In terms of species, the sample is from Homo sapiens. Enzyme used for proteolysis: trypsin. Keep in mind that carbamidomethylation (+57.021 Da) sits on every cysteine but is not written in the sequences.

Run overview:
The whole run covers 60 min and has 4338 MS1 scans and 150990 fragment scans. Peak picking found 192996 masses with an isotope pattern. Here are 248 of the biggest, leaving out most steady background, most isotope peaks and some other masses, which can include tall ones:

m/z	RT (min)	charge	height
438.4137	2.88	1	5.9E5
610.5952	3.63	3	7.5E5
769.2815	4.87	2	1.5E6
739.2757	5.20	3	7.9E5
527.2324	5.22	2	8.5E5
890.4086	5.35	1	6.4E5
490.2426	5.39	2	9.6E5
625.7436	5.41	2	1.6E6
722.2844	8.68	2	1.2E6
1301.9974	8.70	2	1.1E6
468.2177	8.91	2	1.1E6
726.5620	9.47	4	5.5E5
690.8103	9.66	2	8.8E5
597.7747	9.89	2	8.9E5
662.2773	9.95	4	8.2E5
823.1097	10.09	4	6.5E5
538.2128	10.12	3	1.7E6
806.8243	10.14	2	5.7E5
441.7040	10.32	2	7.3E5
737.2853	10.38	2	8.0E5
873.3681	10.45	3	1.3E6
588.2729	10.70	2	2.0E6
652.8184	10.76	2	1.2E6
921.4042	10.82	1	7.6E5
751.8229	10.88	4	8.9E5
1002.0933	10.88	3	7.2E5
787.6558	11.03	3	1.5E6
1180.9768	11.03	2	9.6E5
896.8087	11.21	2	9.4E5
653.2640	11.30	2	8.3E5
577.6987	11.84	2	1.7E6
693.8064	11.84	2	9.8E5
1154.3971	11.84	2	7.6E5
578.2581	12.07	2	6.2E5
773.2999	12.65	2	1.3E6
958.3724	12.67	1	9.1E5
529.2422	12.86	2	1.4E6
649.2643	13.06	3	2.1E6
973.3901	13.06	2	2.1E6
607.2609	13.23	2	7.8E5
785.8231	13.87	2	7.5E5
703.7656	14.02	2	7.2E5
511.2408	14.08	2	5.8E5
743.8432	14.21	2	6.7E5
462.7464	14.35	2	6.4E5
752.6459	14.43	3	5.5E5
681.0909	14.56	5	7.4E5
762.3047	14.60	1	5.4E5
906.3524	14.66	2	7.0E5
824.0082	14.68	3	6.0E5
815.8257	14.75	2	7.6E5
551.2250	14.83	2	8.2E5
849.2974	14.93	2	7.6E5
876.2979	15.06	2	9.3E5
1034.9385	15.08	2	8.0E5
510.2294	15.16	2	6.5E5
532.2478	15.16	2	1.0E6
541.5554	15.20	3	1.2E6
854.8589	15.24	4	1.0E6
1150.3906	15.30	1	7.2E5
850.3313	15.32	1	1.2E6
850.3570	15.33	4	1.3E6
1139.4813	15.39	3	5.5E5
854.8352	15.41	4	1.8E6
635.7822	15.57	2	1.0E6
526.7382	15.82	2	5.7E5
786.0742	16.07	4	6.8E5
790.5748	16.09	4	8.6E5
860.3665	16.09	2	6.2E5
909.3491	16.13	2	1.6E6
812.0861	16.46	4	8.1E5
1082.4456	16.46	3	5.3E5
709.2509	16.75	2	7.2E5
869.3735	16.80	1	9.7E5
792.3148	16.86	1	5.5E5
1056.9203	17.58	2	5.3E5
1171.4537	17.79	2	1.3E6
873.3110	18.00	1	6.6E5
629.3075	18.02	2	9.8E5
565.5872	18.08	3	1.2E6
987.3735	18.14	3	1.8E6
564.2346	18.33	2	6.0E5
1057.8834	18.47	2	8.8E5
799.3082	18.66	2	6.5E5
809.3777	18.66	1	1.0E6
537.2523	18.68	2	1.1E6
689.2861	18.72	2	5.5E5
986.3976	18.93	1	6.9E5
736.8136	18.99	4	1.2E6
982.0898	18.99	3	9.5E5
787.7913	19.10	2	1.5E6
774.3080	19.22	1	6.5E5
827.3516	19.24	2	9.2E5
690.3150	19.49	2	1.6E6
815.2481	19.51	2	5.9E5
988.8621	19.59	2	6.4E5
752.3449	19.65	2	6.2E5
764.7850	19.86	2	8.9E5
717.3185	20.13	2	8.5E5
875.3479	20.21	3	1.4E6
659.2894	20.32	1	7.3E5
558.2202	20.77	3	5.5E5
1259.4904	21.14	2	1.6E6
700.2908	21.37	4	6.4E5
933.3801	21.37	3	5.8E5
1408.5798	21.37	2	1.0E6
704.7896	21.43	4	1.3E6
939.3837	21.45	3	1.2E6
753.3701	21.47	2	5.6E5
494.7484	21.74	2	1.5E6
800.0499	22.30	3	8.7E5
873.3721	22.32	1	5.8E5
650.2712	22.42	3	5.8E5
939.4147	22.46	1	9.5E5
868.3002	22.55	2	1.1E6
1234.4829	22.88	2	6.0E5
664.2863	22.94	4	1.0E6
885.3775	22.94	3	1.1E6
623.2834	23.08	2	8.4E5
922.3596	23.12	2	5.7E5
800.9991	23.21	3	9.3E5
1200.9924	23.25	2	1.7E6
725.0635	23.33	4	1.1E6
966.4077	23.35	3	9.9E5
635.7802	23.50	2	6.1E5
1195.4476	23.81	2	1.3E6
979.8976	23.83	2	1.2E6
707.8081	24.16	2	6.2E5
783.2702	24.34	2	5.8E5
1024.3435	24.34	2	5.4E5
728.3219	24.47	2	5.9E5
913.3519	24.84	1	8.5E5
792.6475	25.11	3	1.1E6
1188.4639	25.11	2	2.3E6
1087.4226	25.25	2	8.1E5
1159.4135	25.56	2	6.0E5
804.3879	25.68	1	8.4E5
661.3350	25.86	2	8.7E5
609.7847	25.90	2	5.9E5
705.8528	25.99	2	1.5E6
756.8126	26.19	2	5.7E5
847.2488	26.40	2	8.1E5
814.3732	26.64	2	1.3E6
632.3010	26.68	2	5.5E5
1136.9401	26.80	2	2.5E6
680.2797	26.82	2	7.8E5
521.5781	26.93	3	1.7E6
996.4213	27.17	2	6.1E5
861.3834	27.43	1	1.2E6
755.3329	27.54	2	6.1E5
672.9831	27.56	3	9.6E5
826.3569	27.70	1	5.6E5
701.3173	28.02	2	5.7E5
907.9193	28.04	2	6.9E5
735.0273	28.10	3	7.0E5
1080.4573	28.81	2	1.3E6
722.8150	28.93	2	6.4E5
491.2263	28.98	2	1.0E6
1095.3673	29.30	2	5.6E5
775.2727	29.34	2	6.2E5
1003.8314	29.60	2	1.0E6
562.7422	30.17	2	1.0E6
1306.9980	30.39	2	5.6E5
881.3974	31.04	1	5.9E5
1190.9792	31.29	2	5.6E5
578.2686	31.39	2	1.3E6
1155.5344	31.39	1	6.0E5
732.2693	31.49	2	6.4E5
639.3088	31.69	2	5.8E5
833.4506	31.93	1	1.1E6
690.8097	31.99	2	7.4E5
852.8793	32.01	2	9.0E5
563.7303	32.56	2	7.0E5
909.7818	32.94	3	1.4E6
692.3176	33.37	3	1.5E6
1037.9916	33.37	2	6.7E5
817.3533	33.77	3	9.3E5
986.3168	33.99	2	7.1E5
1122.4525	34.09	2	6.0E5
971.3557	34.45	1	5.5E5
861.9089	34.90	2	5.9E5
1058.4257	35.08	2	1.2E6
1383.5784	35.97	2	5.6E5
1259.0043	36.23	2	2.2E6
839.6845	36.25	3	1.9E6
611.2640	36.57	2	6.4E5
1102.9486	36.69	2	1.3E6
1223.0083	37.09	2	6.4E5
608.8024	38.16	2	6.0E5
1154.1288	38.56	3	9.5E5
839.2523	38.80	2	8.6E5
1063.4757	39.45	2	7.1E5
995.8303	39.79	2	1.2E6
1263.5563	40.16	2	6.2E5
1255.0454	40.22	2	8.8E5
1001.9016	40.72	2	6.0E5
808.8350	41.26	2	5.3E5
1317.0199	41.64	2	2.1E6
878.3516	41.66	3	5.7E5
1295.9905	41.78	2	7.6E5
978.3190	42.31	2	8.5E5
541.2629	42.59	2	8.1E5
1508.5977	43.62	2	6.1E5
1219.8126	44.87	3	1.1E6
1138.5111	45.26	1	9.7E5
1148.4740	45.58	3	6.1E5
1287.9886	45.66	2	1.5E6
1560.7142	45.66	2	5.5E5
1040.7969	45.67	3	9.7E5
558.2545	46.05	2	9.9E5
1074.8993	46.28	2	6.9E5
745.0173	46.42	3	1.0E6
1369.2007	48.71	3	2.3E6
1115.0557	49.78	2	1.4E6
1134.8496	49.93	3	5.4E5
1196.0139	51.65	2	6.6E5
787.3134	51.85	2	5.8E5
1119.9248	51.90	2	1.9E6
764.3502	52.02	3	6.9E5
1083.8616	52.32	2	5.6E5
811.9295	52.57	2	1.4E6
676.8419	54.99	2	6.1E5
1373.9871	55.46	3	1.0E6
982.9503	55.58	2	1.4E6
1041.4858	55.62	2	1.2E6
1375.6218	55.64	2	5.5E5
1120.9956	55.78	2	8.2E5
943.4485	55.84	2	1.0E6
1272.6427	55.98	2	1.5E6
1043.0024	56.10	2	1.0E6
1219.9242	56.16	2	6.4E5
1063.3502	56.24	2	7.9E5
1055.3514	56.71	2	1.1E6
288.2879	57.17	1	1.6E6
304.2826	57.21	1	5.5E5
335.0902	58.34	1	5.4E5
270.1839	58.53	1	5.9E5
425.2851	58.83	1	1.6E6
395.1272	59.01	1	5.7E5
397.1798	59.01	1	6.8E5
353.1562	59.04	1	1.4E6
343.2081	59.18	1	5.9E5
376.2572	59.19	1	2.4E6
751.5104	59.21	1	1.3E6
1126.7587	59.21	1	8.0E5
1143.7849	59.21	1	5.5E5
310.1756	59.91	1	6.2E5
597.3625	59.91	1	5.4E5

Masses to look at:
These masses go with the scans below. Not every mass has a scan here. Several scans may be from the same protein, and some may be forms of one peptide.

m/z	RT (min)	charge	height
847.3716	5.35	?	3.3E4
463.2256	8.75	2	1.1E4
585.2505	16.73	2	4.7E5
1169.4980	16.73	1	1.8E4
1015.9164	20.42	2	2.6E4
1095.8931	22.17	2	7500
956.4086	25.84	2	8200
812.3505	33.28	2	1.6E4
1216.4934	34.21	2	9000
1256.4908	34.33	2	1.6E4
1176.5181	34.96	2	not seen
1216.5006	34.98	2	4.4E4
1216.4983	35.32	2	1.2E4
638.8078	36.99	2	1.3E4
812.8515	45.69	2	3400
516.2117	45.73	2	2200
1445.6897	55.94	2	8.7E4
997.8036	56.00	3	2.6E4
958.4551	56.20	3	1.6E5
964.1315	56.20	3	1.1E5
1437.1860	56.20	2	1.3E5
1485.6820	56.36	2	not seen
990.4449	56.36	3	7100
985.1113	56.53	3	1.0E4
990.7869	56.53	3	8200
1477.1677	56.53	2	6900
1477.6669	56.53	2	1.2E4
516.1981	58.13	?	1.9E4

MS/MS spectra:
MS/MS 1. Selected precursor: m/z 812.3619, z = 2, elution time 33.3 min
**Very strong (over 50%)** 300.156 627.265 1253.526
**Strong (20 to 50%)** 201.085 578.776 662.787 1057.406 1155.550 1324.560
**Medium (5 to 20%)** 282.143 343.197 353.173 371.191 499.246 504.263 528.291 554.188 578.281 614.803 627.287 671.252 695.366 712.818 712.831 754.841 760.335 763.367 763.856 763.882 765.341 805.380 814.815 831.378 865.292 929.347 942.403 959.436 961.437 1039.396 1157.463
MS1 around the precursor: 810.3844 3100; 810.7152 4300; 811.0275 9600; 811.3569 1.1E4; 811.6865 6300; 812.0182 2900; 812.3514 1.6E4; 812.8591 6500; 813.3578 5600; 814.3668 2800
Candidates, best first:
* EAVAPVQEES[Phospho]DLEK (confidence 99%)
Protein: Cytoplasmic dynein 1 intermediate chain 2 (DYNC1I2, Q13409)
Annotation: b2+ = 201.085, b3-H2O+ = 282.143, b3+ = 300.156, a4+ = 343.197, b4+ = 371.191, y4+ = 504.263, y10-H3PO4++ = 578.281, y10++ = 627.265, y11++ = 662.787, y5+ = 671.252, b7+ = 695.366, p-H3PO4++ = 763.367, y7-H3PO4+ = 831.378, y7+ = 929.347, y8-H3PO4+ = 959.436, y8-H2O+ = 1039.396, y8+ = 1057.406, y10-H3PO4+ = 1155.550, y10+ = 1253.526, y11+ = 1324.560

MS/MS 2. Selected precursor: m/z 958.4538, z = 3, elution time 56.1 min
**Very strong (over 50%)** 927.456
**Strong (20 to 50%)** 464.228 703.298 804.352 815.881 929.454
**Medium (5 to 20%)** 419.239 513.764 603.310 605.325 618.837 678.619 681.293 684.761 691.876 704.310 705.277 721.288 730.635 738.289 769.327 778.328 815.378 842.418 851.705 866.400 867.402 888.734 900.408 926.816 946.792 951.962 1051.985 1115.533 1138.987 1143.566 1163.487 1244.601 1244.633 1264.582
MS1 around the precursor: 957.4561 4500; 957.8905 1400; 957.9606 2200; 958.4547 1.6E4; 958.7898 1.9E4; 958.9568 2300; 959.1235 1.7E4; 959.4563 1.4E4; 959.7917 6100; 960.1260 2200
Candidates, best first:
* EAEALLQSMGLTPES[Phospho]PIVPPPMSPSSK (confidence 60%)
Protein: a variant or close relative of Cytoplasmic dynein 1 intermediate chain 2 (DYNC1I2, Q13409), if the peptide is right
Annotation: y9++ = 464.228, y10++ = 513.764, y12++ = 618.837, int PES[Phospho]PIV = 703.298, y15++ = 815.378, y15++ M+1 = 815.881, b8+ = 842.418, y9+ = 927.456, b11+ = 1143.566, b12+ = 1244.601

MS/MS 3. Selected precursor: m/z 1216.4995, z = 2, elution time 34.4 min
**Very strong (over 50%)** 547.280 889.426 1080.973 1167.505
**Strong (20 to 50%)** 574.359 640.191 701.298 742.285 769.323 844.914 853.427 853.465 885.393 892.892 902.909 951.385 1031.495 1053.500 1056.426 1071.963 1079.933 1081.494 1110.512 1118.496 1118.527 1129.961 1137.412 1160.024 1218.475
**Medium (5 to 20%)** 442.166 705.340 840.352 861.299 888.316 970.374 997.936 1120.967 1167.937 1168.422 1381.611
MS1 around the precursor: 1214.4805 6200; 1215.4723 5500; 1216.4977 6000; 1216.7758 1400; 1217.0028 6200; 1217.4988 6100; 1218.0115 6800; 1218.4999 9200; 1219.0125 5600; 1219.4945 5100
Candidates, best first:
* SSPGDSPSAVS[Phospho]PNLS[Phospho]PSASPTSSR (confidence 55%)
Protein: Inositol 1,4,5-triphosphate receptor associated 1 (IRAG1, Q9Y6F6), if the peptide is right
Annotation: y5+ = 547.280, y7+ = 705.340, b10+ = 885.393, y9+ = 889.426, y18++ = 951.385, y10+ = 1056.426, y22-NH3++ = 1120.967, p-H3PO4++ = 1167.505

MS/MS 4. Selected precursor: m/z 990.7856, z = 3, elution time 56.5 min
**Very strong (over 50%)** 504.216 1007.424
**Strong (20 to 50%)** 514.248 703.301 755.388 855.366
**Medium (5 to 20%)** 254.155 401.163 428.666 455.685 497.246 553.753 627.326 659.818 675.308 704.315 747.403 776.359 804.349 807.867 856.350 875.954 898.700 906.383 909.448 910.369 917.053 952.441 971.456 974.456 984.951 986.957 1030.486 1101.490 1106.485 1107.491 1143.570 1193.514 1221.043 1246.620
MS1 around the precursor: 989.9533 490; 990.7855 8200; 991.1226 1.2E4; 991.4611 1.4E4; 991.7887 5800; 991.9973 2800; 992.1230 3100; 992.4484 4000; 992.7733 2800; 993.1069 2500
Candidates, best first:
* EAEALLQSM[Oxidation]GLTPES[Phospho]PIVPPPMS[Phospho]PSSK via the M+1 peak (confidence 45%)
* EAEALLQSM[Oxidation]GLTPES[Phospho]PIVPPPMSPS[Phospho]SK via the M+1 peak (confidence 20%)
* EAEALLQSM[Oxidation]GLTPES[Phospho]PIVPPPMSPSS[Phospho]K via the M+1 peak (confidence 20%)
Protein: a variant or close relative of Cytoplasmic dynein 1 intermediate chain 2 (DYNC1I2, Q13409)
Annotation (first sequence): b4+ = 401.163, y8++ = 455.685, y9++ = 504.216, b5+ = 514.248, y10++ = 553.753, b6+ = 627.326, int PES[Phospho]PIV = 703.301, b7+ = 755.388, y15++ = 855.366, y9-H3PO4+ = 909.448, y8+ = 910.369, b9-H2O+ = 971.456, y9+ = 1007.424, y10+ = 1106.485, y10+ M+1 = 1107.491

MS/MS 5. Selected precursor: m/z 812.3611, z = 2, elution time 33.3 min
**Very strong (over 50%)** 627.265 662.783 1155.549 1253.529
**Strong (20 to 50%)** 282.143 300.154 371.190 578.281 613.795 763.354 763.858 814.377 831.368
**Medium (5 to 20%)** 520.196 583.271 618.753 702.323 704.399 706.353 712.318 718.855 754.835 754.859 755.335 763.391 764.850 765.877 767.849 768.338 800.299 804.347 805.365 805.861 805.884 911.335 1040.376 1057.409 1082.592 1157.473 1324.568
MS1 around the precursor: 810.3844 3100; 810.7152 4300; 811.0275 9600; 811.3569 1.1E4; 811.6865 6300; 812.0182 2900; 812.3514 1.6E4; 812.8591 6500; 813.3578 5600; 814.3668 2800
Same precursor as scan 1 and at about the same time. The peaks in common include that scan's b3+, b4+, y8+, y10+, y10++, y11+ and y11++.
Candidates, best first:
* EAVAPVQEES[Phospho]DLEK (confidence 90%)
Protein: Cytoplasmic dynein 1 intermediate chain 2 (DYNC1I2, Q13409)
Annotation: b3-H2O+ = 282.143, b3+ = 300.154, b4+ = 371.190, y8-H2O++ = 520.196, y10-H3PO4++ = 578.281, int PVQEE = 583.271, y11-H3PO4++ = 613.795, y10-NH3++ = 618.753, y10++ = 627.265, y11++ = 662.783, y6-H3PO4+ = 702.323, y12++ = 712.318, y6+ = 800.299, y7-H3PO4+ = 831.368, y7-H2O+ = 911.335, y8-NH3+ = 1040.376, y8+ = 1057.409, y10-H3PO4+ = 1155.549, y10+ = 1253.529, y11+ = 1324.568

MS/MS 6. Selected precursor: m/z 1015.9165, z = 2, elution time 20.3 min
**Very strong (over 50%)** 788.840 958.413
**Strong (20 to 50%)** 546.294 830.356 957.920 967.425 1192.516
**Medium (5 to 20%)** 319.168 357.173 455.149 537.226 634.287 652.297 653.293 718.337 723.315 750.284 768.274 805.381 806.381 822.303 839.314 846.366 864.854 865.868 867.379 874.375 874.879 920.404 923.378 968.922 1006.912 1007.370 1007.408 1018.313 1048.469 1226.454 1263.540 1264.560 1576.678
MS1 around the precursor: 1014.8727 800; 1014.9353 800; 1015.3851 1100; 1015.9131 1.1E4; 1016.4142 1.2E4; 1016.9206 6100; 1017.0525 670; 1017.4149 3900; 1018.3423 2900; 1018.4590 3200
Candidates, best first:
* SVST[Phospho]PSEAGSQDSGDGAVGSR (confidence 70%)
* S[Phospho]VSTPSEAGSQDSGDGAVGSR (confidence 15%)
* SVS[Phospho]TPSEAGSQDSGDGAVGSR (confidence 10%)
Protein: Cytoplasmic dynein 1 intermediate chain 2 (DYNC1I2, Q13409)
Annotation (first sequence): y3+ = 319.168, b4-H3PO4+ = 357.173, b4+ = 455.149, y6+ = 546.294, y8+ = 718.337, b7-H2O+ = 750.284, b7+ = 768.274, y17++ = 788.840, y9+ = 805.381, y18-H3PO4++ = 830.356, b8+ = 839.314, y10+ = 920.404, p-H2O++ = 1006.912, p-NH3++ = 1007.408, y11+ = 1048.469, y13+ = 1192.516, b12+ = 1226.454, y14+ = 1263.540, y17+ = 1576.678

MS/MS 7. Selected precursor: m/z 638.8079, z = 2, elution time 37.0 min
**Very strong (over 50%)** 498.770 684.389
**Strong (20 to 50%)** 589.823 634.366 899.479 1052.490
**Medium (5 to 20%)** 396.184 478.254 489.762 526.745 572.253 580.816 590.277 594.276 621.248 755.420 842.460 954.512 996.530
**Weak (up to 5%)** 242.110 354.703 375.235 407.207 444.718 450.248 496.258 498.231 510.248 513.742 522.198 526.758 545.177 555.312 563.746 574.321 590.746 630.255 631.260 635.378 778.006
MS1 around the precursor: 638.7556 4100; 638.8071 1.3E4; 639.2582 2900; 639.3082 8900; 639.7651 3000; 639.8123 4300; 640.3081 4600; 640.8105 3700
Candidates, best first:
* S[Phospho]LPGSAPPLTEK (confidence 99%)
Protein: Inositol 1,4,5-triphosphate receptor associated 1 (IRAG1, Q9Y6F6)
Annotation: y9++ = 450.248, y10-H2O++ = 489.762, y10++ = 498.770, b5+ = 522.198, y11++ = 555.312, p-H3PO4++ = 589.823, y6+ = 684.389, y7+ = 755.420, y8+ = 842.460, y9+ = 899.479, y10+ = 996.530

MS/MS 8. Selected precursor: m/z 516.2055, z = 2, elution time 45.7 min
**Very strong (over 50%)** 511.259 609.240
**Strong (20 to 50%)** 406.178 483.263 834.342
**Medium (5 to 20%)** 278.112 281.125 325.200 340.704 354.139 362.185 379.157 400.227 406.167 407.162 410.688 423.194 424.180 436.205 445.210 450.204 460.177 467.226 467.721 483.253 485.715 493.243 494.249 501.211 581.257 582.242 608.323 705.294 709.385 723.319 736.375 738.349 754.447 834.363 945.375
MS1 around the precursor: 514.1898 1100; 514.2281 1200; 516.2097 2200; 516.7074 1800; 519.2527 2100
Candidates, best first:
* S[Phospho]QELAM[Oxidation]EK (confidence 55%)
Protein: Protein KASH5 (KASH5, Q8N6L0), if the peptide is right
Annotation: y3-NH3+ = 406.167, y3+ = 423.194, p-H3PO4++ = 467.226, b5-H3PO4+ = 511.259, b5+ = 609.240

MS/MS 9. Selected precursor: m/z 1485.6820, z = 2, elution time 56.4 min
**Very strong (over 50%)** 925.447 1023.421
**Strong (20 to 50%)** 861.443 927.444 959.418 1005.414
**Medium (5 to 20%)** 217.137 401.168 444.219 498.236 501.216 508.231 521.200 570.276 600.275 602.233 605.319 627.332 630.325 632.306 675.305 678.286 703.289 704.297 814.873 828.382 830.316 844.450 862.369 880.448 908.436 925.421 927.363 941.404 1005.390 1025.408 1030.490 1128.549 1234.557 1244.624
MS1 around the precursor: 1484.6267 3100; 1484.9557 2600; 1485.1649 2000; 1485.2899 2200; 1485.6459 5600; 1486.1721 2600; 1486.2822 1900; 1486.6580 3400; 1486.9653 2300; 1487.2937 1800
Candidates, best first:
* EAEALLQSMGLTPES[Phospho]PIVPPPM[Oxidation]S[Phospho]PSSK via the M+1 peak (confidence 20%)
* EAEALLQSMGLTPES[Phospho]PIVPPPM[Oxidation]SPSS[Phospho]K via the M+1 peak (confidence 15%)
* EAEALLQSMGLTPES[Phospho]PIVPPPM[Oxidation]SPS[Phospho]SK via the M+1 peak (confidence 10%)
Protein: a variant or close relative of Cytoplasmic dynein 1 intermediate chain 2 (DYNC1I2, Q13409), if the peptide is right
Annotation (first sequence): b4+ = 401.168, b6+ = 627.332, y8-CH4SO+ = 862.369, y9-H3PO4+ = 925.447, y9-H2O+ = 1005.414, y9+ = 1023.421, b10+ = 1030.490, b12+ = 1244.624

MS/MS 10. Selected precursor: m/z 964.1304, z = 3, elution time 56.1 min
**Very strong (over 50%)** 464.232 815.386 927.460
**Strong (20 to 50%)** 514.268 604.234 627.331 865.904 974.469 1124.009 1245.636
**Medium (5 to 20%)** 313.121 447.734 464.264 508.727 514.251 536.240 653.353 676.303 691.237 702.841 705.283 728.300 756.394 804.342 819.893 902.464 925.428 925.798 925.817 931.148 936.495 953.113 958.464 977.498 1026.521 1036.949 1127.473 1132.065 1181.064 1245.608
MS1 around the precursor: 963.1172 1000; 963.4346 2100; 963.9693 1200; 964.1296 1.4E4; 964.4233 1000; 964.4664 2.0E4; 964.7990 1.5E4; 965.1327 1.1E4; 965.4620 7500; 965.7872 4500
Candidates, best first:
* EAEALLQSM[Oxidation]GLTPES[Phospho]PIVPPPMSPSSK via the M+1 peak (confidence 85%)
Protein: a variant or close relative of Cytoplasmic dynein 1 intermediate chain 2 (DYNC1I2, Q13409)
Annotation: y9++ = 464.232, b5+ = 514.251, int PES[Phospho]PI = 604.234, b6+ = 627.331, y13-H3PO4++ = 653.353, y15++ = 815.386, y16++ = 865.904, y9+ = 927.460, y10+ = 1026.521

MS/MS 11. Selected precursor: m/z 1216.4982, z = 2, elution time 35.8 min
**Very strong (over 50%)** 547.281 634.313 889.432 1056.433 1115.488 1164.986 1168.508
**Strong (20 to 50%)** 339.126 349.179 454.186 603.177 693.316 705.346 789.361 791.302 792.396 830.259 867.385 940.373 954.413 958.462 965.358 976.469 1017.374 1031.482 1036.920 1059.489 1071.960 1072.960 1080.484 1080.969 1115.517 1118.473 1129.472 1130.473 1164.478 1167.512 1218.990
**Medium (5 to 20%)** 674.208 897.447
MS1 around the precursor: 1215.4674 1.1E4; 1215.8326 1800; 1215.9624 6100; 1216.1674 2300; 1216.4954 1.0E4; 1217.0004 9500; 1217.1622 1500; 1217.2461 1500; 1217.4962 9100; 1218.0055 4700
Candidates, best first:
* SSPGDS[Phospho]PSAVSPNLS[Phospho]PSASPTSSR (confidence 65%)
* SSPGDSPS[Phospho]AVSPNLS[Phospho]PSASPTSSR (confidence 15%)
* SSPGDSPSAVS[Phospho]PNLS[Phospho]PSASPTSSR (confidence 5%)
Protein: Inositol 1,4,5-triphosphate receptor associated 1 (IRAG1, Q9Y6F6)
Annotation (first sequence): y3+ = 349.179, y5+ = 547.281, y6+ = 634.313, y7+ = 705.346, b10-H3PO4+ = 867.385, y9+ = 889.432, b11-H3PO4+ = 954.413, y10-H3PO4+ = 958.462, b10+ = 965.358, y10+ = 1056.433, y22-H3PO4++ = 1080.484, y22++ = 1129.472, y23-NH3++ = 1164.478, p-H3PO4++ = 1167.512

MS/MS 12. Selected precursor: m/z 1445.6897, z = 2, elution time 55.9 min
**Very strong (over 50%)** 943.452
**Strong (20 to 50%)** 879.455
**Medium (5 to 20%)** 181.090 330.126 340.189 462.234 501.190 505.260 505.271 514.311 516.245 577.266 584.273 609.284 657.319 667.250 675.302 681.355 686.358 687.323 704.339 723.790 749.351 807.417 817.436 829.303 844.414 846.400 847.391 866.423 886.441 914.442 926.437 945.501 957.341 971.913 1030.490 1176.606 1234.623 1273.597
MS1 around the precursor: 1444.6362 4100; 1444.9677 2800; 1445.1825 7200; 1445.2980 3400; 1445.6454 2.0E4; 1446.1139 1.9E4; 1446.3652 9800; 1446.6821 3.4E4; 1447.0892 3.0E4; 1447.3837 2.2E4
Candidates, best first:
* EAEALLQSMGLTPES[Phospho]PIVPPPM[Oxidation]SPSSK via the M+1 peak (confidence 40%)
* EAEALLQSMGLT[Phospho]PESPIVPPPM[Oxidation]SPSSK via the M+1 peak (confidence 15%)
Protein: a variant or close relative of Cytoplasmic dynein 1 intermediate chain 2 (DYNC1I2, Q13409), if the peptide is right
Annotation (first sequence): b3+ = 330.126, y5+ = 505.260, y7+ = 749.351, y8+ = 846.400, y9-CH4SO+ = 879.455, y9-NH3+ = 926.437, y9+ = 943.452, b10+ = 1030.490

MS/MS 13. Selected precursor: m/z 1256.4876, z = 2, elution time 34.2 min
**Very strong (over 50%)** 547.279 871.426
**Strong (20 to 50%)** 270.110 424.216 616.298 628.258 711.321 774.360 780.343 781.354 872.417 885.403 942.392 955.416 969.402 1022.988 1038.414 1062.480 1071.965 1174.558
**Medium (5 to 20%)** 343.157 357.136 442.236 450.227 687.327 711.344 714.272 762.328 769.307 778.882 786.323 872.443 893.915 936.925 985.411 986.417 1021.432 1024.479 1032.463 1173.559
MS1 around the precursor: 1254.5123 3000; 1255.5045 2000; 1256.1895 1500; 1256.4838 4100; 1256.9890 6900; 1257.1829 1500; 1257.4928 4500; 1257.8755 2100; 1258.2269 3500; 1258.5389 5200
Candidates, best first:
* SSPGDSPSAVS[Phospho]PNLS[Phospho]PSAS[Phospho]PTSSR (confidence 85%)
Protein: Inositol 1,4,5-triphosphate receptor associated 1 (IRAG1, Q9Y6F6)
Annotation: int SPSA = 343.157, int SPGD = 357.136, y4+ = 450.227, y5+ = 547.279, y6-H3PO4+ = 616.298, b7+ = 628.258, y6+ = 714.272, y8-H3PO4+ = 774.360, b9+ = 786.323, y9-H3PO4+ = 871.426, b10+ = 885.403, y18-H3PO4++ = 942.392, y9+ = 969.402, y10-H3PO4+ = 1038.414

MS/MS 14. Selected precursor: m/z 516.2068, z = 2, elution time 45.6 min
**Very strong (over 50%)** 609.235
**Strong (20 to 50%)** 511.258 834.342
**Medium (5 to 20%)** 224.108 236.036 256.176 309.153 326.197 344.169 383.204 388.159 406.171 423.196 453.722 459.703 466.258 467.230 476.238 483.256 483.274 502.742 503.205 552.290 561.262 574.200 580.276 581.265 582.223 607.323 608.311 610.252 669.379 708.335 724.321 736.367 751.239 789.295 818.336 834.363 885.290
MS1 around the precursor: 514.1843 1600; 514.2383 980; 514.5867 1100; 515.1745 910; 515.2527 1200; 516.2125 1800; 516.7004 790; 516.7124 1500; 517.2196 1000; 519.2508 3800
Candidates, best first:
* S[Phospho]QELAM[Oxidation]EK (confidence 95%)
Protein: Protein KASH5 (KASH5, Q8N6L0)
Annotation: y3-NH3+ = 406.171, y3+ = 423.196, p-H3PO4++ = 467.230, b5-H3PO4+ = 511.258, y5+ = 607.323, b5+ = 609.235, y6+ = 736.367

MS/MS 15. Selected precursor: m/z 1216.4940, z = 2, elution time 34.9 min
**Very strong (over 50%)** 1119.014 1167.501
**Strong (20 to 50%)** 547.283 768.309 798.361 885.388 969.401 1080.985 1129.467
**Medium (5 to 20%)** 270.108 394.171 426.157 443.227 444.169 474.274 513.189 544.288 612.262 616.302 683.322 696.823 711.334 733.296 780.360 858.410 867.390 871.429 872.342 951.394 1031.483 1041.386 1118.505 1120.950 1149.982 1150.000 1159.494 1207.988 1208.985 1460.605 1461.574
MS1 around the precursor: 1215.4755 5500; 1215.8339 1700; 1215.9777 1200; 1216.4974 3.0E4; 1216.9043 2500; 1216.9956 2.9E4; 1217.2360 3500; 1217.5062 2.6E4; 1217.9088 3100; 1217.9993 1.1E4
Relative to scan 13, this peptide measures about 79.99 Da lighter. Recurring here: that scan's b10+, y5+ and y9+.
Candidates, best first:
* SSPGDSPSAVSPNLS[Phospho]PSAS[Phospho]PTSSR (confidence 60%)
* SSPGDSPSAVS[Phospho]PNLSPSAS[Phospho]PTSSR (confidence 25%)
Protein: Inositol 1,4,5-triphosphate receptor associated 1 (IRAG1, Q9Y6F6)
Annotation (first sequence): int PGD = 270.108, b5-H2O+ = 426.157, b5+ = 444.169, b6-H2O+ = 513.189, y5+ = 547.283, y6-H3PO4+ = 616.302, b9-H2O+ = 768.309, b10-H2O+ = 867.390, y9-H3PO4+ = 871.429, y8+ = 872.342, b10+ = 885.388, y18++ = 951.394, y9+ = 969.401, y22-NH3++ = 1120.950, y22++ = 1129.467, p-H3PO4++ = 1167.501, p-NH3++ = 1207.988

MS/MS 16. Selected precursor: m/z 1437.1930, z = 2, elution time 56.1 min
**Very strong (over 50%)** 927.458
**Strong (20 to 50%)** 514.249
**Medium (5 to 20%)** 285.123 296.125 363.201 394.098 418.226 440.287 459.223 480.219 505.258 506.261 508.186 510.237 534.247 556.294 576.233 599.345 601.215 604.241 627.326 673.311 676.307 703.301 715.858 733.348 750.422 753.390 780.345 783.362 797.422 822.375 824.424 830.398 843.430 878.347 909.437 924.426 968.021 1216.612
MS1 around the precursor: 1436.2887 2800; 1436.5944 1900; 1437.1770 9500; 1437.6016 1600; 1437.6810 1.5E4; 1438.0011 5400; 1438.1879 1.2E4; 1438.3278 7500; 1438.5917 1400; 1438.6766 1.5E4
Candidates, best first:
* EAEALLQSMGLTPES[Phospho]PIVPPPMSPSSK (confidence 65%)
* EAEALLQSMGLT[Phospho]PESPIVPPPMSPSSK (confidence 20%)
Protein: a variant or close relative of Cytoplasmic dynein 1 intermediate chain 2 (DYNC1I2, Q13409)
Annotation (first sequence): int PES[Phospho] = 394.098, y4+ = 418.226, y5+ = 505.258, int PPPMS = 510.237, b5+ = 514.249, b6+ = 627.326, int PES[Phospho]PIV = 703.301, y7+ = 733.348, y8+ = 830.398, y9-H2O+ = 909.437, y9+ = 927.458

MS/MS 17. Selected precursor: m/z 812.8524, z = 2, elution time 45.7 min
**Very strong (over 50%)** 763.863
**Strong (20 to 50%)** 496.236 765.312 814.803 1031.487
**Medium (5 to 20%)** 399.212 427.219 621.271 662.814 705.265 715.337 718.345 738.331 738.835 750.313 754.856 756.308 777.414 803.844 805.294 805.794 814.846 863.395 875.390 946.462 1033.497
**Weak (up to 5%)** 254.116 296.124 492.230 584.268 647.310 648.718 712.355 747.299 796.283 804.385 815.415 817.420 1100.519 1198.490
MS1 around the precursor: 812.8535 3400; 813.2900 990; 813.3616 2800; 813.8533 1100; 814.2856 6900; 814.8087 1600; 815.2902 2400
Candidates, best first:
* PSELS[Phospho]PAIEEEESK (confidence 99%)
Protein: Inositol 1,4,5-triphosphate receptor associated 1 (IRAG1, Q9Y6F6)
Annotation: b3-H2O+ = 296.124, b4+ = 427.219, y4+ = 492.230, b5-H3PO4+ = 496.236, y5+ = 621.271, y13-H3PO4++ = 715.337, y6+ = 750.313, p-H3PO4++ = 763.863, b8-H3PO4+ = 777.414, p-H2O++ = 803.844, y7+ = 863.395, b8+ = 875.390, y9+ = 1031.487, y10-H3PO4+ = 1100.519, y10+ = 1198.490

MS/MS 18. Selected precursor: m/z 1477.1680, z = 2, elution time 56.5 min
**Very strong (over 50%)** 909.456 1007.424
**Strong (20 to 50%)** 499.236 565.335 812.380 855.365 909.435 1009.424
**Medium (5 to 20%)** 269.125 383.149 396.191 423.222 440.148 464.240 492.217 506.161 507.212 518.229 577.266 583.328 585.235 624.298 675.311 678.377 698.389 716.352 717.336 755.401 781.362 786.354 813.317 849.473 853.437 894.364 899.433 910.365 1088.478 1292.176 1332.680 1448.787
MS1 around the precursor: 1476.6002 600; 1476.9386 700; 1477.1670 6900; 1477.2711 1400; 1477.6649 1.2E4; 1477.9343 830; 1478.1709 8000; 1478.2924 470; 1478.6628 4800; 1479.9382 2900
Candidates, best first:
* EAEALLQSMGLTPES[Phospho]PIVPPPMS[Phospho]PSSK (confidence 20%)
* EAEALLQSMGLTPES[Phospho]PIVPPPMSPSS[Phospho]K (confidence 15%)
* EAEALLQSMGLTPES[Phospho]PIVPPPMSPS[Phospho]SK (confidence 10%)
Protein: a variant or close relative of Cytoplasmic dynein 1 intermediate chain 2 (DYNC1I2, Q13409), if the peptide is right
Annotation (first sequence): b4-H2O+ = 383.149, y5+ = 585.235, b7+ = 755.401, y7+ = 813.317, y15++ = 855.365, y9-H3PO4+ = 909.456, y8+ = 910.365, y9+ = 1007.424, y10-H2O+ = 1088.478

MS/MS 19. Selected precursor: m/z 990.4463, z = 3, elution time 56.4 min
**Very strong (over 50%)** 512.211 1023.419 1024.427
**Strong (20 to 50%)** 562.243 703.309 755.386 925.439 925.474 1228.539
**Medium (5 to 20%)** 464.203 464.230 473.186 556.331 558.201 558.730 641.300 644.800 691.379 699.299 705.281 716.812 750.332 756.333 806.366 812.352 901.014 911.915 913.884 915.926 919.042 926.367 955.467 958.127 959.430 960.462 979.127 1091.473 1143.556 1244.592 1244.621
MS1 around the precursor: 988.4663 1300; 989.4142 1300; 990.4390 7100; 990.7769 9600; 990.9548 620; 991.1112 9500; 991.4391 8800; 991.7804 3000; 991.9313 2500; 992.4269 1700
Candidates, best first:
* EAEALLQSMGLTPES[Phospho]PIVPPPM[Oxidation]S[Phospho]PSSK (confidence 35%)
* EAEALLQSMGLTPES[Phospho]PIVPPPM[Oxidation]SPSS[Phospho]K (confidence 10%)
* EAEALLQSMGLTPES[Phospho]PIVPPPM[Oxidation]SPS[Phospho]SK (confidence 5%)
Protein: a variant or close relative of Cytoplasmic dynein 1 intermediate chain 2 (DYNC1I2, Q13409), if the peptide is right
Annotation (first sequence): y9++ = 512.211, b7+ = 755.386, y16++ = 913.884, y9-H3PO4+ = 925.439, y8+ = 926.367, b9-H2O+ = 955.467, y9+ = 1023.419, y9+ M+1 = 1024.427, b11+ = 1143.556, y22++ = 1228.539, b12+ = 1244.621

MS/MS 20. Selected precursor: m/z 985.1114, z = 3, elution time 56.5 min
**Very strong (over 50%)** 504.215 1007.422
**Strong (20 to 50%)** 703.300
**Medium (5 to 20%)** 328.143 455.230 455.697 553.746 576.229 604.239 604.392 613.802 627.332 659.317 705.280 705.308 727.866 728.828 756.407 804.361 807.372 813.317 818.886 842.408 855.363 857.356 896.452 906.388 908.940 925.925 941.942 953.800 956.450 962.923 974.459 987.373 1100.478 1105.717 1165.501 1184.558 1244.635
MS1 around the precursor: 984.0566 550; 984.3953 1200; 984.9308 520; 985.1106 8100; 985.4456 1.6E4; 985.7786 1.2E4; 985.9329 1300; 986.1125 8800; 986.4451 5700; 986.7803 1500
Candidates, best first:
* EAEALLQSMGLTPES[Phospho]PIVPPPMS[Phospho]PSSK (confidence 65%)
* EAEALLQSMGLTPES[Phospho]PIVPPPMSPS[Phospho]SK (confidence 10%)
* EAEALLQSMGLTPES[Phospho]PIVPPPMSPSS[Phospho]K (confidence 10%)
Protein: a variant or close relative of Cytoplasmic dynein 1 intermediate chain 2 (DYNC1I2, Q13409)
Annotation (first sequence): y9-H3PO4++ = 455.230, y9++ = 504.215, y10++ = 553.746, int PES[Phospho]PI = 604.239, b6+ = 627.332, int PES[Phospho]PIV = 703.300, y7+ = 813.317, y15++ = 855.363, y18-H3PO4++ = 941.942, y9+ = 1007.422

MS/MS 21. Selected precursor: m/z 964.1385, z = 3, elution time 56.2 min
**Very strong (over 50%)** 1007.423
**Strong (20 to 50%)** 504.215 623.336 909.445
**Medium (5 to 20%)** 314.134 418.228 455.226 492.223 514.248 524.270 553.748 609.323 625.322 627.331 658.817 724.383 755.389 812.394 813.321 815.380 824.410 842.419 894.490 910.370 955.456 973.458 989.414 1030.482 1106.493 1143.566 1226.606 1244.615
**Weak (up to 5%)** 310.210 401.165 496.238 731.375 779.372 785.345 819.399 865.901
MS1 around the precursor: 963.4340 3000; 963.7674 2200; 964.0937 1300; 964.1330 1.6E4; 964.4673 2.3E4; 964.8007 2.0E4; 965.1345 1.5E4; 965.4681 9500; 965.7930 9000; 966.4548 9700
Candidates, best first:
* EAEALLQSMGLTPESPIVFSEYWVPP (confidence 90%)
Protein: Cytoplasmic dynein 1 intermediate chain 2 (DYNC1I2, Q13409)
Annotation: int PIV = 310.210, int PES = 314.134, b4+ = 401.165, b5-H2O+ = 496.238, b5+ = 514.248, int PESPI = 524.270, b6-H2O+ = 609.323, int PESPIV = 623.336, b6+ = 627.331, b7+ = 755.389, b8-H2O+ = 824.410, b8+ = 842.419, b9-H2O+ = 955.456, b9+ = 973.458, b10+ = 1030.482, b11+ = 1143.566, b12-H2O+ = 1226.606, b12+ = 1244.615

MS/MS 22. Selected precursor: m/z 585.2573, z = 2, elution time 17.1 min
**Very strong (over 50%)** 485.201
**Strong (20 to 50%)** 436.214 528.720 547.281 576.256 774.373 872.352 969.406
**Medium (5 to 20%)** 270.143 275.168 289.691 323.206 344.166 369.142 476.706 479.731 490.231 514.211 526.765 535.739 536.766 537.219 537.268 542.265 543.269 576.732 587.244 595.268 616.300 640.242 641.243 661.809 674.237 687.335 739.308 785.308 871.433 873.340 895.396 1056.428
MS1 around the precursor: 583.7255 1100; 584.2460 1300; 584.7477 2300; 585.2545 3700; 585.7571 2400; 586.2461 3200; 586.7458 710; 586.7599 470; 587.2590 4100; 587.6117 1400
Candidates, best first:
* LSPSAS[Phospho]PTSSR (confidence 98%)
Protein: Inositol 1,4,5-triphosphate receptor associated 1 (IRAG1, Q9Y6F6)
Annotation: y9-H3PO4++ = 436.214, y10-H3PO4++ = 479.731, y9++ = 485.201, y10++ = 528.720, y5+ = 547.281, p-H2O++ = 576.256, y6-H3PO4+ = 616.300, y7-H3PO4+ = 687.335, y8-H3PO4+ = 774.373, y7+ = 785.308, y9-H3PO4+ = 871.433, y8+ = 872.352, y9+ = 969.406, y10+ = 1056.428

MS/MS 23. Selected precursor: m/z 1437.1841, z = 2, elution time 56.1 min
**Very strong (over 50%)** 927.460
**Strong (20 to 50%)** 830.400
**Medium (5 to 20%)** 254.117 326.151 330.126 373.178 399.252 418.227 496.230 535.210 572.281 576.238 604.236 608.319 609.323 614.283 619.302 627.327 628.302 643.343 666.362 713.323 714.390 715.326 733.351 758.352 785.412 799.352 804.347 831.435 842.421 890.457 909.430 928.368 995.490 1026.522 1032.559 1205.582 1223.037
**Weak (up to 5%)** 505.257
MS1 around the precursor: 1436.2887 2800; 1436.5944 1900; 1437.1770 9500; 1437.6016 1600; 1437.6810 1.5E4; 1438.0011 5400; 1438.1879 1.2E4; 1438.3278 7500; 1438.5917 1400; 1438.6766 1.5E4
Candidates, best first:
* EAEALLQSMGLTPES[Phospho]PIVPPPMSPSSK (confidence 65%)
* EAEALLQSMGLT[Phospho]PESPIVPPPMSPSSK (confidence 20%)
Protein: a variant or close relative of Cytoplasmic dynein 1 intermediate chain 2 (DYNC1I2, Q13409)
Annotation (first sequence): int PPM = 326.151, b3+ = 330.126, y4+ = 418.227, b5-H2O+ = 496.230, y5+ = 505.257, int PES[Phospho]PI = 604.236, b6-H2O+ = 609.323, b6+ = 627.327, y7+ = 733.351, y8+ = 830.400, b8+ = 842.421, y9-H2O+ = 909.430, y9+ = 927.460, y10+ = 1026.522

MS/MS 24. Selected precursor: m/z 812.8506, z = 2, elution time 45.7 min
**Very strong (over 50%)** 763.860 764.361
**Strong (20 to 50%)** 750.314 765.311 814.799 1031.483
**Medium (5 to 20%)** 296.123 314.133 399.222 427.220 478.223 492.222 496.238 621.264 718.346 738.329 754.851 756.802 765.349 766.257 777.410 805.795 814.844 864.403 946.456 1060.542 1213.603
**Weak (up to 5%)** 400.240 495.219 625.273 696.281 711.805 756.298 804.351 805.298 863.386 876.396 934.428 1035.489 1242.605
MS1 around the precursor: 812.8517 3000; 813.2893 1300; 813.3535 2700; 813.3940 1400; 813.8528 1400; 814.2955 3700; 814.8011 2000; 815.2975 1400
The same precursor as scan 17 and at about the same time. Recurring here: scan 17's b4+, y4+, y5+, y6+, y7+ and y9+.
Candidates, best first:
* PSELS[Phospho]PAIEEEESK (confidence 99%)
Protein: Inositol 1,4,5-triphosphate receptor associated 1 (IRAG1, Q9Y6F6)
Annotation: b3-H2O+ = 296.123, b3+ = 314.133, a4+ = 399.222, b4+ = 427.220, y4+ = 492.222, b5-H3PO4+ = 496.238, y5+ = 621.264, y12-H2O++ = 711.805, y6+ = 750.314, p-H3PO4++ = 763.860, p-H3PO4++ M+1 = 764.361, b8-H3PO4+ = 777.410, p-NH3++ = 804.351, y7+ = 863.386, y8+ = 934.428, y9+ = 1031.483, b10-H3PO4+ = 1035.489, y11-H3PO4+ = 1213.603

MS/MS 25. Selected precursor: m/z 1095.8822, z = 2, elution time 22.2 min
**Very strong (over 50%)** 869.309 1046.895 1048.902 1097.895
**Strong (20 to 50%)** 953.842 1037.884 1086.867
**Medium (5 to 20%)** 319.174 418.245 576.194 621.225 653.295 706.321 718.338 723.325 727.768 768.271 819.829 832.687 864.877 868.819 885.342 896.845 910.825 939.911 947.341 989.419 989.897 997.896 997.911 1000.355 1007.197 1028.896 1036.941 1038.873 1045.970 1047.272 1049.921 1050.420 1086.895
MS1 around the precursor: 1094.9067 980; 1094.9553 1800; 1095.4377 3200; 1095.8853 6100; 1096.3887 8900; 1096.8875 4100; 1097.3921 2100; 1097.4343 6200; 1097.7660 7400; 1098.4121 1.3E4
Candidates, best first:
* SVST[Phospho]PS[Phospho]EAGSQDS[Phospho]GDGAVGSR (confidence 35%)
* SVST[Phospho]PSEAGS[Phospho]QDS[Phospho]GDGAVGSR (confidence 20%)
* SVS[Phospho]TPS[Phospho]EAGSQDS[Phospho]GDGAVGSR (confidence 10%)
* S[Phospho]VSTPS[Phospho]EAGSQDS[Phospho]GDGAVGSR (confidence 5%)
Protein: Cytoplasmic dynein 1 intermediate chain 2 (DYNC1I2, Q13409), if the peptide is right
Annotation (first sequence): y3+ = 319.174, y4+ = 418.245, b6-H3PO4+ = 621.225, y8+ = 718.338, y15-H2O++ = 727.768, y17-H3PO4++ = 819.829, y17++ = 868.819, y9+ = 885.342, y19-H3PO4++ = 953.842, y10+ = 1000.355, p-H3PO4++ = 1046.895, p-H2O++ = 1086.867

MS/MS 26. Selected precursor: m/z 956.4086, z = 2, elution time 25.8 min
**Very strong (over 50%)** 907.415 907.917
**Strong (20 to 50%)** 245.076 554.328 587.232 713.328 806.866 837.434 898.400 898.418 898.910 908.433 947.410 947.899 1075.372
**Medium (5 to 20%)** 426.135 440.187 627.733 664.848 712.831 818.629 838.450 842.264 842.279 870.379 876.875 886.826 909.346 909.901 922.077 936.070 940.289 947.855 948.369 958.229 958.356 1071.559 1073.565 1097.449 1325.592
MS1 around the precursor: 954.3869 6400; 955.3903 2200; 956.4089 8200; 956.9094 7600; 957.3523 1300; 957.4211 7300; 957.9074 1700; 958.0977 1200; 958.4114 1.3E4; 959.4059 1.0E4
Candidates, best first:
* GDEADVSS[Phospho]PHPGEPNVPK (confidence 65%)
* GDEADVS[Phospho]SPHPGEPNVPK (confidence 25%)
Protein: Inositol 1,4,5-triphosphate receptor associated 1 (IRAG1, Q9Y6F6)
Annotation (first sequence): y5+ = 554.328, b6+ = 587.232, y13++ = 712.831, y8+ = 837.434, y16++ = 870.379, p-H3PO4++ = 907.415, p-H3PO4++ M+1 = 907.917, p-H2O++ = 947.410, p-NH3++ = 947.899, y10+ = 1071.559, b10+ = 1075.372, y12+ = 1325.592

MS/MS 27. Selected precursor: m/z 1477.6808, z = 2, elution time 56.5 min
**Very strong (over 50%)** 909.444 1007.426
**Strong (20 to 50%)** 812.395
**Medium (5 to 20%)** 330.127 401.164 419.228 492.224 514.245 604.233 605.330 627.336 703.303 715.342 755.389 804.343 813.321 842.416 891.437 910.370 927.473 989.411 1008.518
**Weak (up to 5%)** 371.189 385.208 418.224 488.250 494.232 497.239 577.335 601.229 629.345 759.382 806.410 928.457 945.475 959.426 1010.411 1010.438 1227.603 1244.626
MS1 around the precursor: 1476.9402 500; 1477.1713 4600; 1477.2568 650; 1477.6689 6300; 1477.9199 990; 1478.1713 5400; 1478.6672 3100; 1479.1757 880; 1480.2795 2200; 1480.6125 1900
Candidates, best first:
* EAEALLQSMGLTPES[Phospho]PIVPPPMS[Phospho]PSSK via the M+1 peak (confidence 45%)
* EAEALLQSMGLT[Phospho]PESPIVPPPMS[Phospho]PSSK via the M+1 peak (confidence 15%)
* EAEALLQSMGLTPES[Phospho]PIVPPPMSPSS[Phospho]K via the M+1 peak (confidence 10%)
* EAEALLQSMGLTPES[Phospho]PIVPPPMSPS[Phospho]SK via the M+1 peak (confidence 10%)
Protein: a variant or close relative of Cytoplasmic dynein 1 intermediate chain 2 (DYNC1I2, Q13409), if the peptide is right
Annotation (first sequence): b3+ = 330.127, int AEAL = 385.208, b4+ = 401.164, y4+ = 418.224, b5+ = 514.245, int PES[Phospho]PI = 604.233, b6+ = 627.336, int PES[Phospho]PIV = 703.303, y7-H3PO4+ = 715.342, b7+ = 755.389, y8-H3PO4+ = 812.395, y7+ = 813.321, b8+ = 842.416, y9-H3PO4+ = 909.444, y8+ = 910.370, y9-H2O+ = 989.411, y9+ = 1007.426, y10-H3PO4+ = 1008.518, b12-NH3+ = 1227.603, b12+ = 1244.626

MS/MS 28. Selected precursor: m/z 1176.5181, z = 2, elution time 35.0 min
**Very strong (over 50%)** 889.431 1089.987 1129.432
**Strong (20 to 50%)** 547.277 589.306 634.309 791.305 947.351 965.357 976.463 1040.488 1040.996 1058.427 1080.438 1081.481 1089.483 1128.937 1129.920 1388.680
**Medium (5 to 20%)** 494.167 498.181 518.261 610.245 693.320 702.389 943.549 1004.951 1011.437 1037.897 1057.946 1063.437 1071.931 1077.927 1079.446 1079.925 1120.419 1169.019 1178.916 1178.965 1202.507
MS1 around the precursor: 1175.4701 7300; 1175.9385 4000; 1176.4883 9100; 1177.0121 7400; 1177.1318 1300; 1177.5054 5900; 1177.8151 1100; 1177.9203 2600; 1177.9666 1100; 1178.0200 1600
Candidates, best first:
* SSPGDS[Phospho]PSAVSPNLSPSASPTSSR (confidence 45%)
* SSPGDSPSAVS[Phospho]PNLSPSASPTSSR (confidence 20%)
* SSPGDSPS[Phospho]AVSPNLSPSASPTSSR (confidence 20%)
Protein: Inositol 1,4,5-triphosphate receptor associated 1 (IRAG1, Q9Y6F6)
Annotation (first sequence): y5+ = 547.277, b7-H3PO4+ = 610.245, y6+ = 634.309, y9+ = 889.431, b10-H2O+ = 947.351, b10+ = 965.357, y10+ = 976.463, y22-H3PO4++ = 1040.488, y22-H3PO4++ M+1 = 1040.996, y22++ = 1089.483, y22++ M+1 = 1089.987

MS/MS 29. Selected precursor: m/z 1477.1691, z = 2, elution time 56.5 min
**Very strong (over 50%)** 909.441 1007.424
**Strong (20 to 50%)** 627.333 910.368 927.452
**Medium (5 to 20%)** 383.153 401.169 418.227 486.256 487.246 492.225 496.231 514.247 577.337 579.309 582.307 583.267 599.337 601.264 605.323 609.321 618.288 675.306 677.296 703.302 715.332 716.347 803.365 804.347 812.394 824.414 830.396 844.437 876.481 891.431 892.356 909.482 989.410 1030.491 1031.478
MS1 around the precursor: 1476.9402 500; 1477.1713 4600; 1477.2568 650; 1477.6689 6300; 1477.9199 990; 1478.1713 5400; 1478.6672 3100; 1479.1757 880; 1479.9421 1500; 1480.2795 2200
Candidates, best first:
* EAEALLQSMGLTPES[Phospho]PIVPPPMS[Phospho]PSSK (confidence 40%)
* EAEALLQSMGLT[Phospho]PESPIVPPPMS[Phospho]PSSK (confidence 40%)
Protein: a variant or close relative of Cytoplasmic dynein 1 intermediate chain 2 (DYNC1I2, Q13409), if the peptide is right
Annotation (first sequence): b4-H2O+ = 383.153, b4+ = 401.169, y4+ = 418.227, a5+ = 486.256, y5-H3PO4+ = 487.246, b5-H2O+ = 496.231, b5+ = 514.247, a6+ = 599.337, b6-H2O+ = 609.321, y6-H3PO4+ = 618.288, b6+ = 627.333, int PES[Phospho]PIV = 703.302, y7-H3PO4+ = 715.332, y8-H3PO4+ = 812.394, b8-H2O+ = 824.414, y8-H2O+ = 892.356, y9-H3PO4+ = 909.441, y8+ = 910.368, y9-H2O+ = 989.410, y9+ = 1007.424, b10+ = 1030.491

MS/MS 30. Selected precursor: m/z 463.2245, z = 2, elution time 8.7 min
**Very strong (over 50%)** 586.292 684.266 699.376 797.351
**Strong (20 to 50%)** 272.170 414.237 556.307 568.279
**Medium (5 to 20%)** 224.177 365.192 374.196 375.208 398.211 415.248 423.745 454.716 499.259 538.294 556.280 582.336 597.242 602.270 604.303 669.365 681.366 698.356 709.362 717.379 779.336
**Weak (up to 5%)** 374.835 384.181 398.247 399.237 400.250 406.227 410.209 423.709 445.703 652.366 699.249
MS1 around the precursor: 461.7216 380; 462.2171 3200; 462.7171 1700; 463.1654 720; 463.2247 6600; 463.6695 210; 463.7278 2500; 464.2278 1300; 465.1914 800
Candidates, best first:
* KLSASS[Phospho]PR (confidence 95%)
Protein: Zinc finger MYND domain-containing protein 11 (ZMYND11, Q15326)
Annotation: b2-H2O+ = 224.177, y2+ = 272.170, b4+ = 400.250, p-H3PO4++ = 414.237, p-NH3++ = 454.716, y5-H3PO4+ = 499.259, b6-H3PO4+ = 556.307, y6-H3PO4+ = 586.292, y5+ = 597.242, y6+ = 684.266, y7-H3PO4+ = 699.376, y7-H2O+ = 779.336, y7+ = 797.351

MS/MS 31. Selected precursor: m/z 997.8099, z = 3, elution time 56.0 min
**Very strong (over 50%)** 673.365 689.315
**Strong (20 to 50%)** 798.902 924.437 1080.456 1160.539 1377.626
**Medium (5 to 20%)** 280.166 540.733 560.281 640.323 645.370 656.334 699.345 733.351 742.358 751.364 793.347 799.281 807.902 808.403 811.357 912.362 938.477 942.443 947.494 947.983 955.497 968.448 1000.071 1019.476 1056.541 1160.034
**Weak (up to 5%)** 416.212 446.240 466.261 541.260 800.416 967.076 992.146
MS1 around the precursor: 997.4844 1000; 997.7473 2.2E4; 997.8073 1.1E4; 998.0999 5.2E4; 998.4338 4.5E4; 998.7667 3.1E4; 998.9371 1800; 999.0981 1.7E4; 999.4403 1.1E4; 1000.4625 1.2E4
Candidates, best first:
* FNALNLPGQTPSSSSIPSLPALS[Phospho]ESPN[Deamidated]GK (confidence 75%)
Protein: Inositol 1,4,5-triphosphate receptor associated 1 (IRAG1, Q9Y6F6), if the peptide is right
Annotation: y4+ = 416.212, b4+ = 446.240, int PSLPA = 466.261, y10++ = 540.733, b5+ = 560.281, y13-H3PO4++ = 640.323, a6+ = 645.370, b6-NH3+ = 656.334, b6+ = 673.365, y13++ = 689.315, y7+ = 799.281, y8+ = 912.362, b9-NH3+ = 938.477, b9+ = 955.497, y19++ = 968.448, p-NH3+++ = 992.146, b10+ = 1056.541, y10+ = 1080.456, y23++ = 1160.034, y23++ M+1 = 1160.539, y13+ = 1377.626

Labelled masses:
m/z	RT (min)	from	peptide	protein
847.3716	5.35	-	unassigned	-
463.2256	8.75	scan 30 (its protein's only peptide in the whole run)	KLSASS[Phospho]PR	ZMYND11 (rests on one peptide)
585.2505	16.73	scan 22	LSPSAS[Phospho]PTSSR	IRAG1
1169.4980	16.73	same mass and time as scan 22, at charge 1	LSPSAS[Phospho]PTSSR	IRAG1
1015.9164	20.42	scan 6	SVST[Phospho]PSEAGSQDSGDGAVGSR (site uncertain)	DYNC1I2
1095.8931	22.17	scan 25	SVST[Phospho]PS[Phospho]EAGSQDS[Phospho]GDGAVGSR (only a guess)	DYNC1I2, if the peptide is right
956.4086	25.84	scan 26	GDEADVSS[Phospho]PHPGEPNVPK (site uncertain)	IRAG1
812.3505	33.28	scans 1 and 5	EAVAPVQEES[Phospho]DLEK	DYNC1I2
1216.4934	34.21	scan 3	SSPGDSPSAVS[Phospho]PNLS[Phospho]PSASPTSSR (uncertain)	IRAG1, if the peptide is right
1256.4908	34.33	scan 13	SSPGDSPSAVS[Phospho]PNLS[Phospho]PSAS[Phospho]PTSSR	IRAG1
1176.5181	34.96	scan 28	SSPGDS[Phospho]PSAVSPNLSPSASPTSSR (site uncertain)	IRAG1
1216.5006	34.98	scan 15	SSPGDSPSAVSPNLS[Phospho]PSAS[Phospho]PTSSR (site uncertain)	IRAG1
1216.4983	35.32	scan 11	SSPGDS[Phospho]PSAVSPNLS[Phospho]PSASPTSSR (site uncertain)	IRAG1
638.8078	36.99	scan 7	S[Phospho]LPGSAPPLTEK	IRAG1
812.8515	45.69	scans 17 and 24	PSELS[Phospho]PAIEEEESK	IRAG1
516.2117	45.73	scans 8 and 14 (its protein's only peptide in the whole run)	S[Phospho]QELAM[Oxidation]EK	KASH5 (rests on one peptide)
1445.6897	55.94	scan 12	EAEALLQSMGLTPES[Phospho]PIVPPPM[Oxidation]SPSSK via the M+1 peak (only a guess)	a variant or close relative of DYNC1I2, if the peptide is right
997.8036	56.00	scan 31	FNALNLPGQTPSSSSIPSLPALS[Phospho]ESPN[Deamidated]GK (uncertain)	IRAG1, if the peptide is right
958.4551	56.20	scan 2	EAEALLQSMGLTPES[Phospho]PIVPPPMSPSSK (uncertain)	a variant or close relative of DYNC1I2, if the peptide is right
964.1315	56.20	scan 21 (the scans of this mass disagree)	EAEALLQSMGLTPESPIVFSEYWVPP	DYNC1I2
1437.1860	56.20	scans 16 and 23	EAEALLQSMGLTPES[Phospho]PIVPPPMSPSSK (site uncertain)	a variant or close relative of DYNC1I2
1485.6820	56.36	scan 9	EAEALLQSMGLTPES[Phospho]PIVPPPM[Oxidation]S[Phospho]PSSK via the M+1 peak (only a guess)	a variant or close relative of DYNC1I2, if the peptide is right
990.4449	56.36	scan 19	EAEALLQSMGLTPES[Phospho]PIVPPPM[Oxidation]S[Phospho]PSSK (only a guess)	a variant or close relative of DYNC1I2, if the peptide is right
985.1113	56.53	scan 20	EAEALLQSMGLTPES[Phospho]PIVPPPMS[Phospho]PSSK (site uncertain)	a variant or close relative of DYNC1I2
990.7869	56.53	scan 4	EAEALLQSM[Oxidation]GLTPES[Phospho]PIVPPPMS[Phospho]PSSK via the M+1 peak (site uncertain)	a variant or close relative of DYNC1I2
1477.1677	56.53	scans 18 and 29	EAEALLQSMGLTPES[Phospho]PIVPPPMS[Phospho]PSSK (only a guess)	a variant or close relative of DYNC1I2, if the peptide is right
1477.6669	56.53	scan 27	EAEALLQSMGLTPES[Phospho]PIVPPPMS[Phospho]PSSK via the M+1 peak (only a guess)	a variant or close relative of DYNC1I2, if the peptide is right
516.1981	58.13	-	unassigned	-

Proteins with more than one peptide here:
- Scans 1, 4, 5, 6, 10, 16, 20, 21 and 23: 4 peptides of Cytoplasmic dynein 1 intermediate chain 2 (DYNC1I2, Q13409) or of its close relatives. Scans 2, 9, 12, 18, 19, 25, 27 and 29 may belong here too.
- Scans 7, 11, 13, 15, 17, 22, 24, 26 and 28: 5 peptides of Inositol 1,4,5-triphosphate receptor associated 1 (IRAG1, Q9Y6F6). These scans cover residues 175-198, 229-246, 477-490 and 512-523 of its 904 residues. Scans 3 and 31 may belong here too.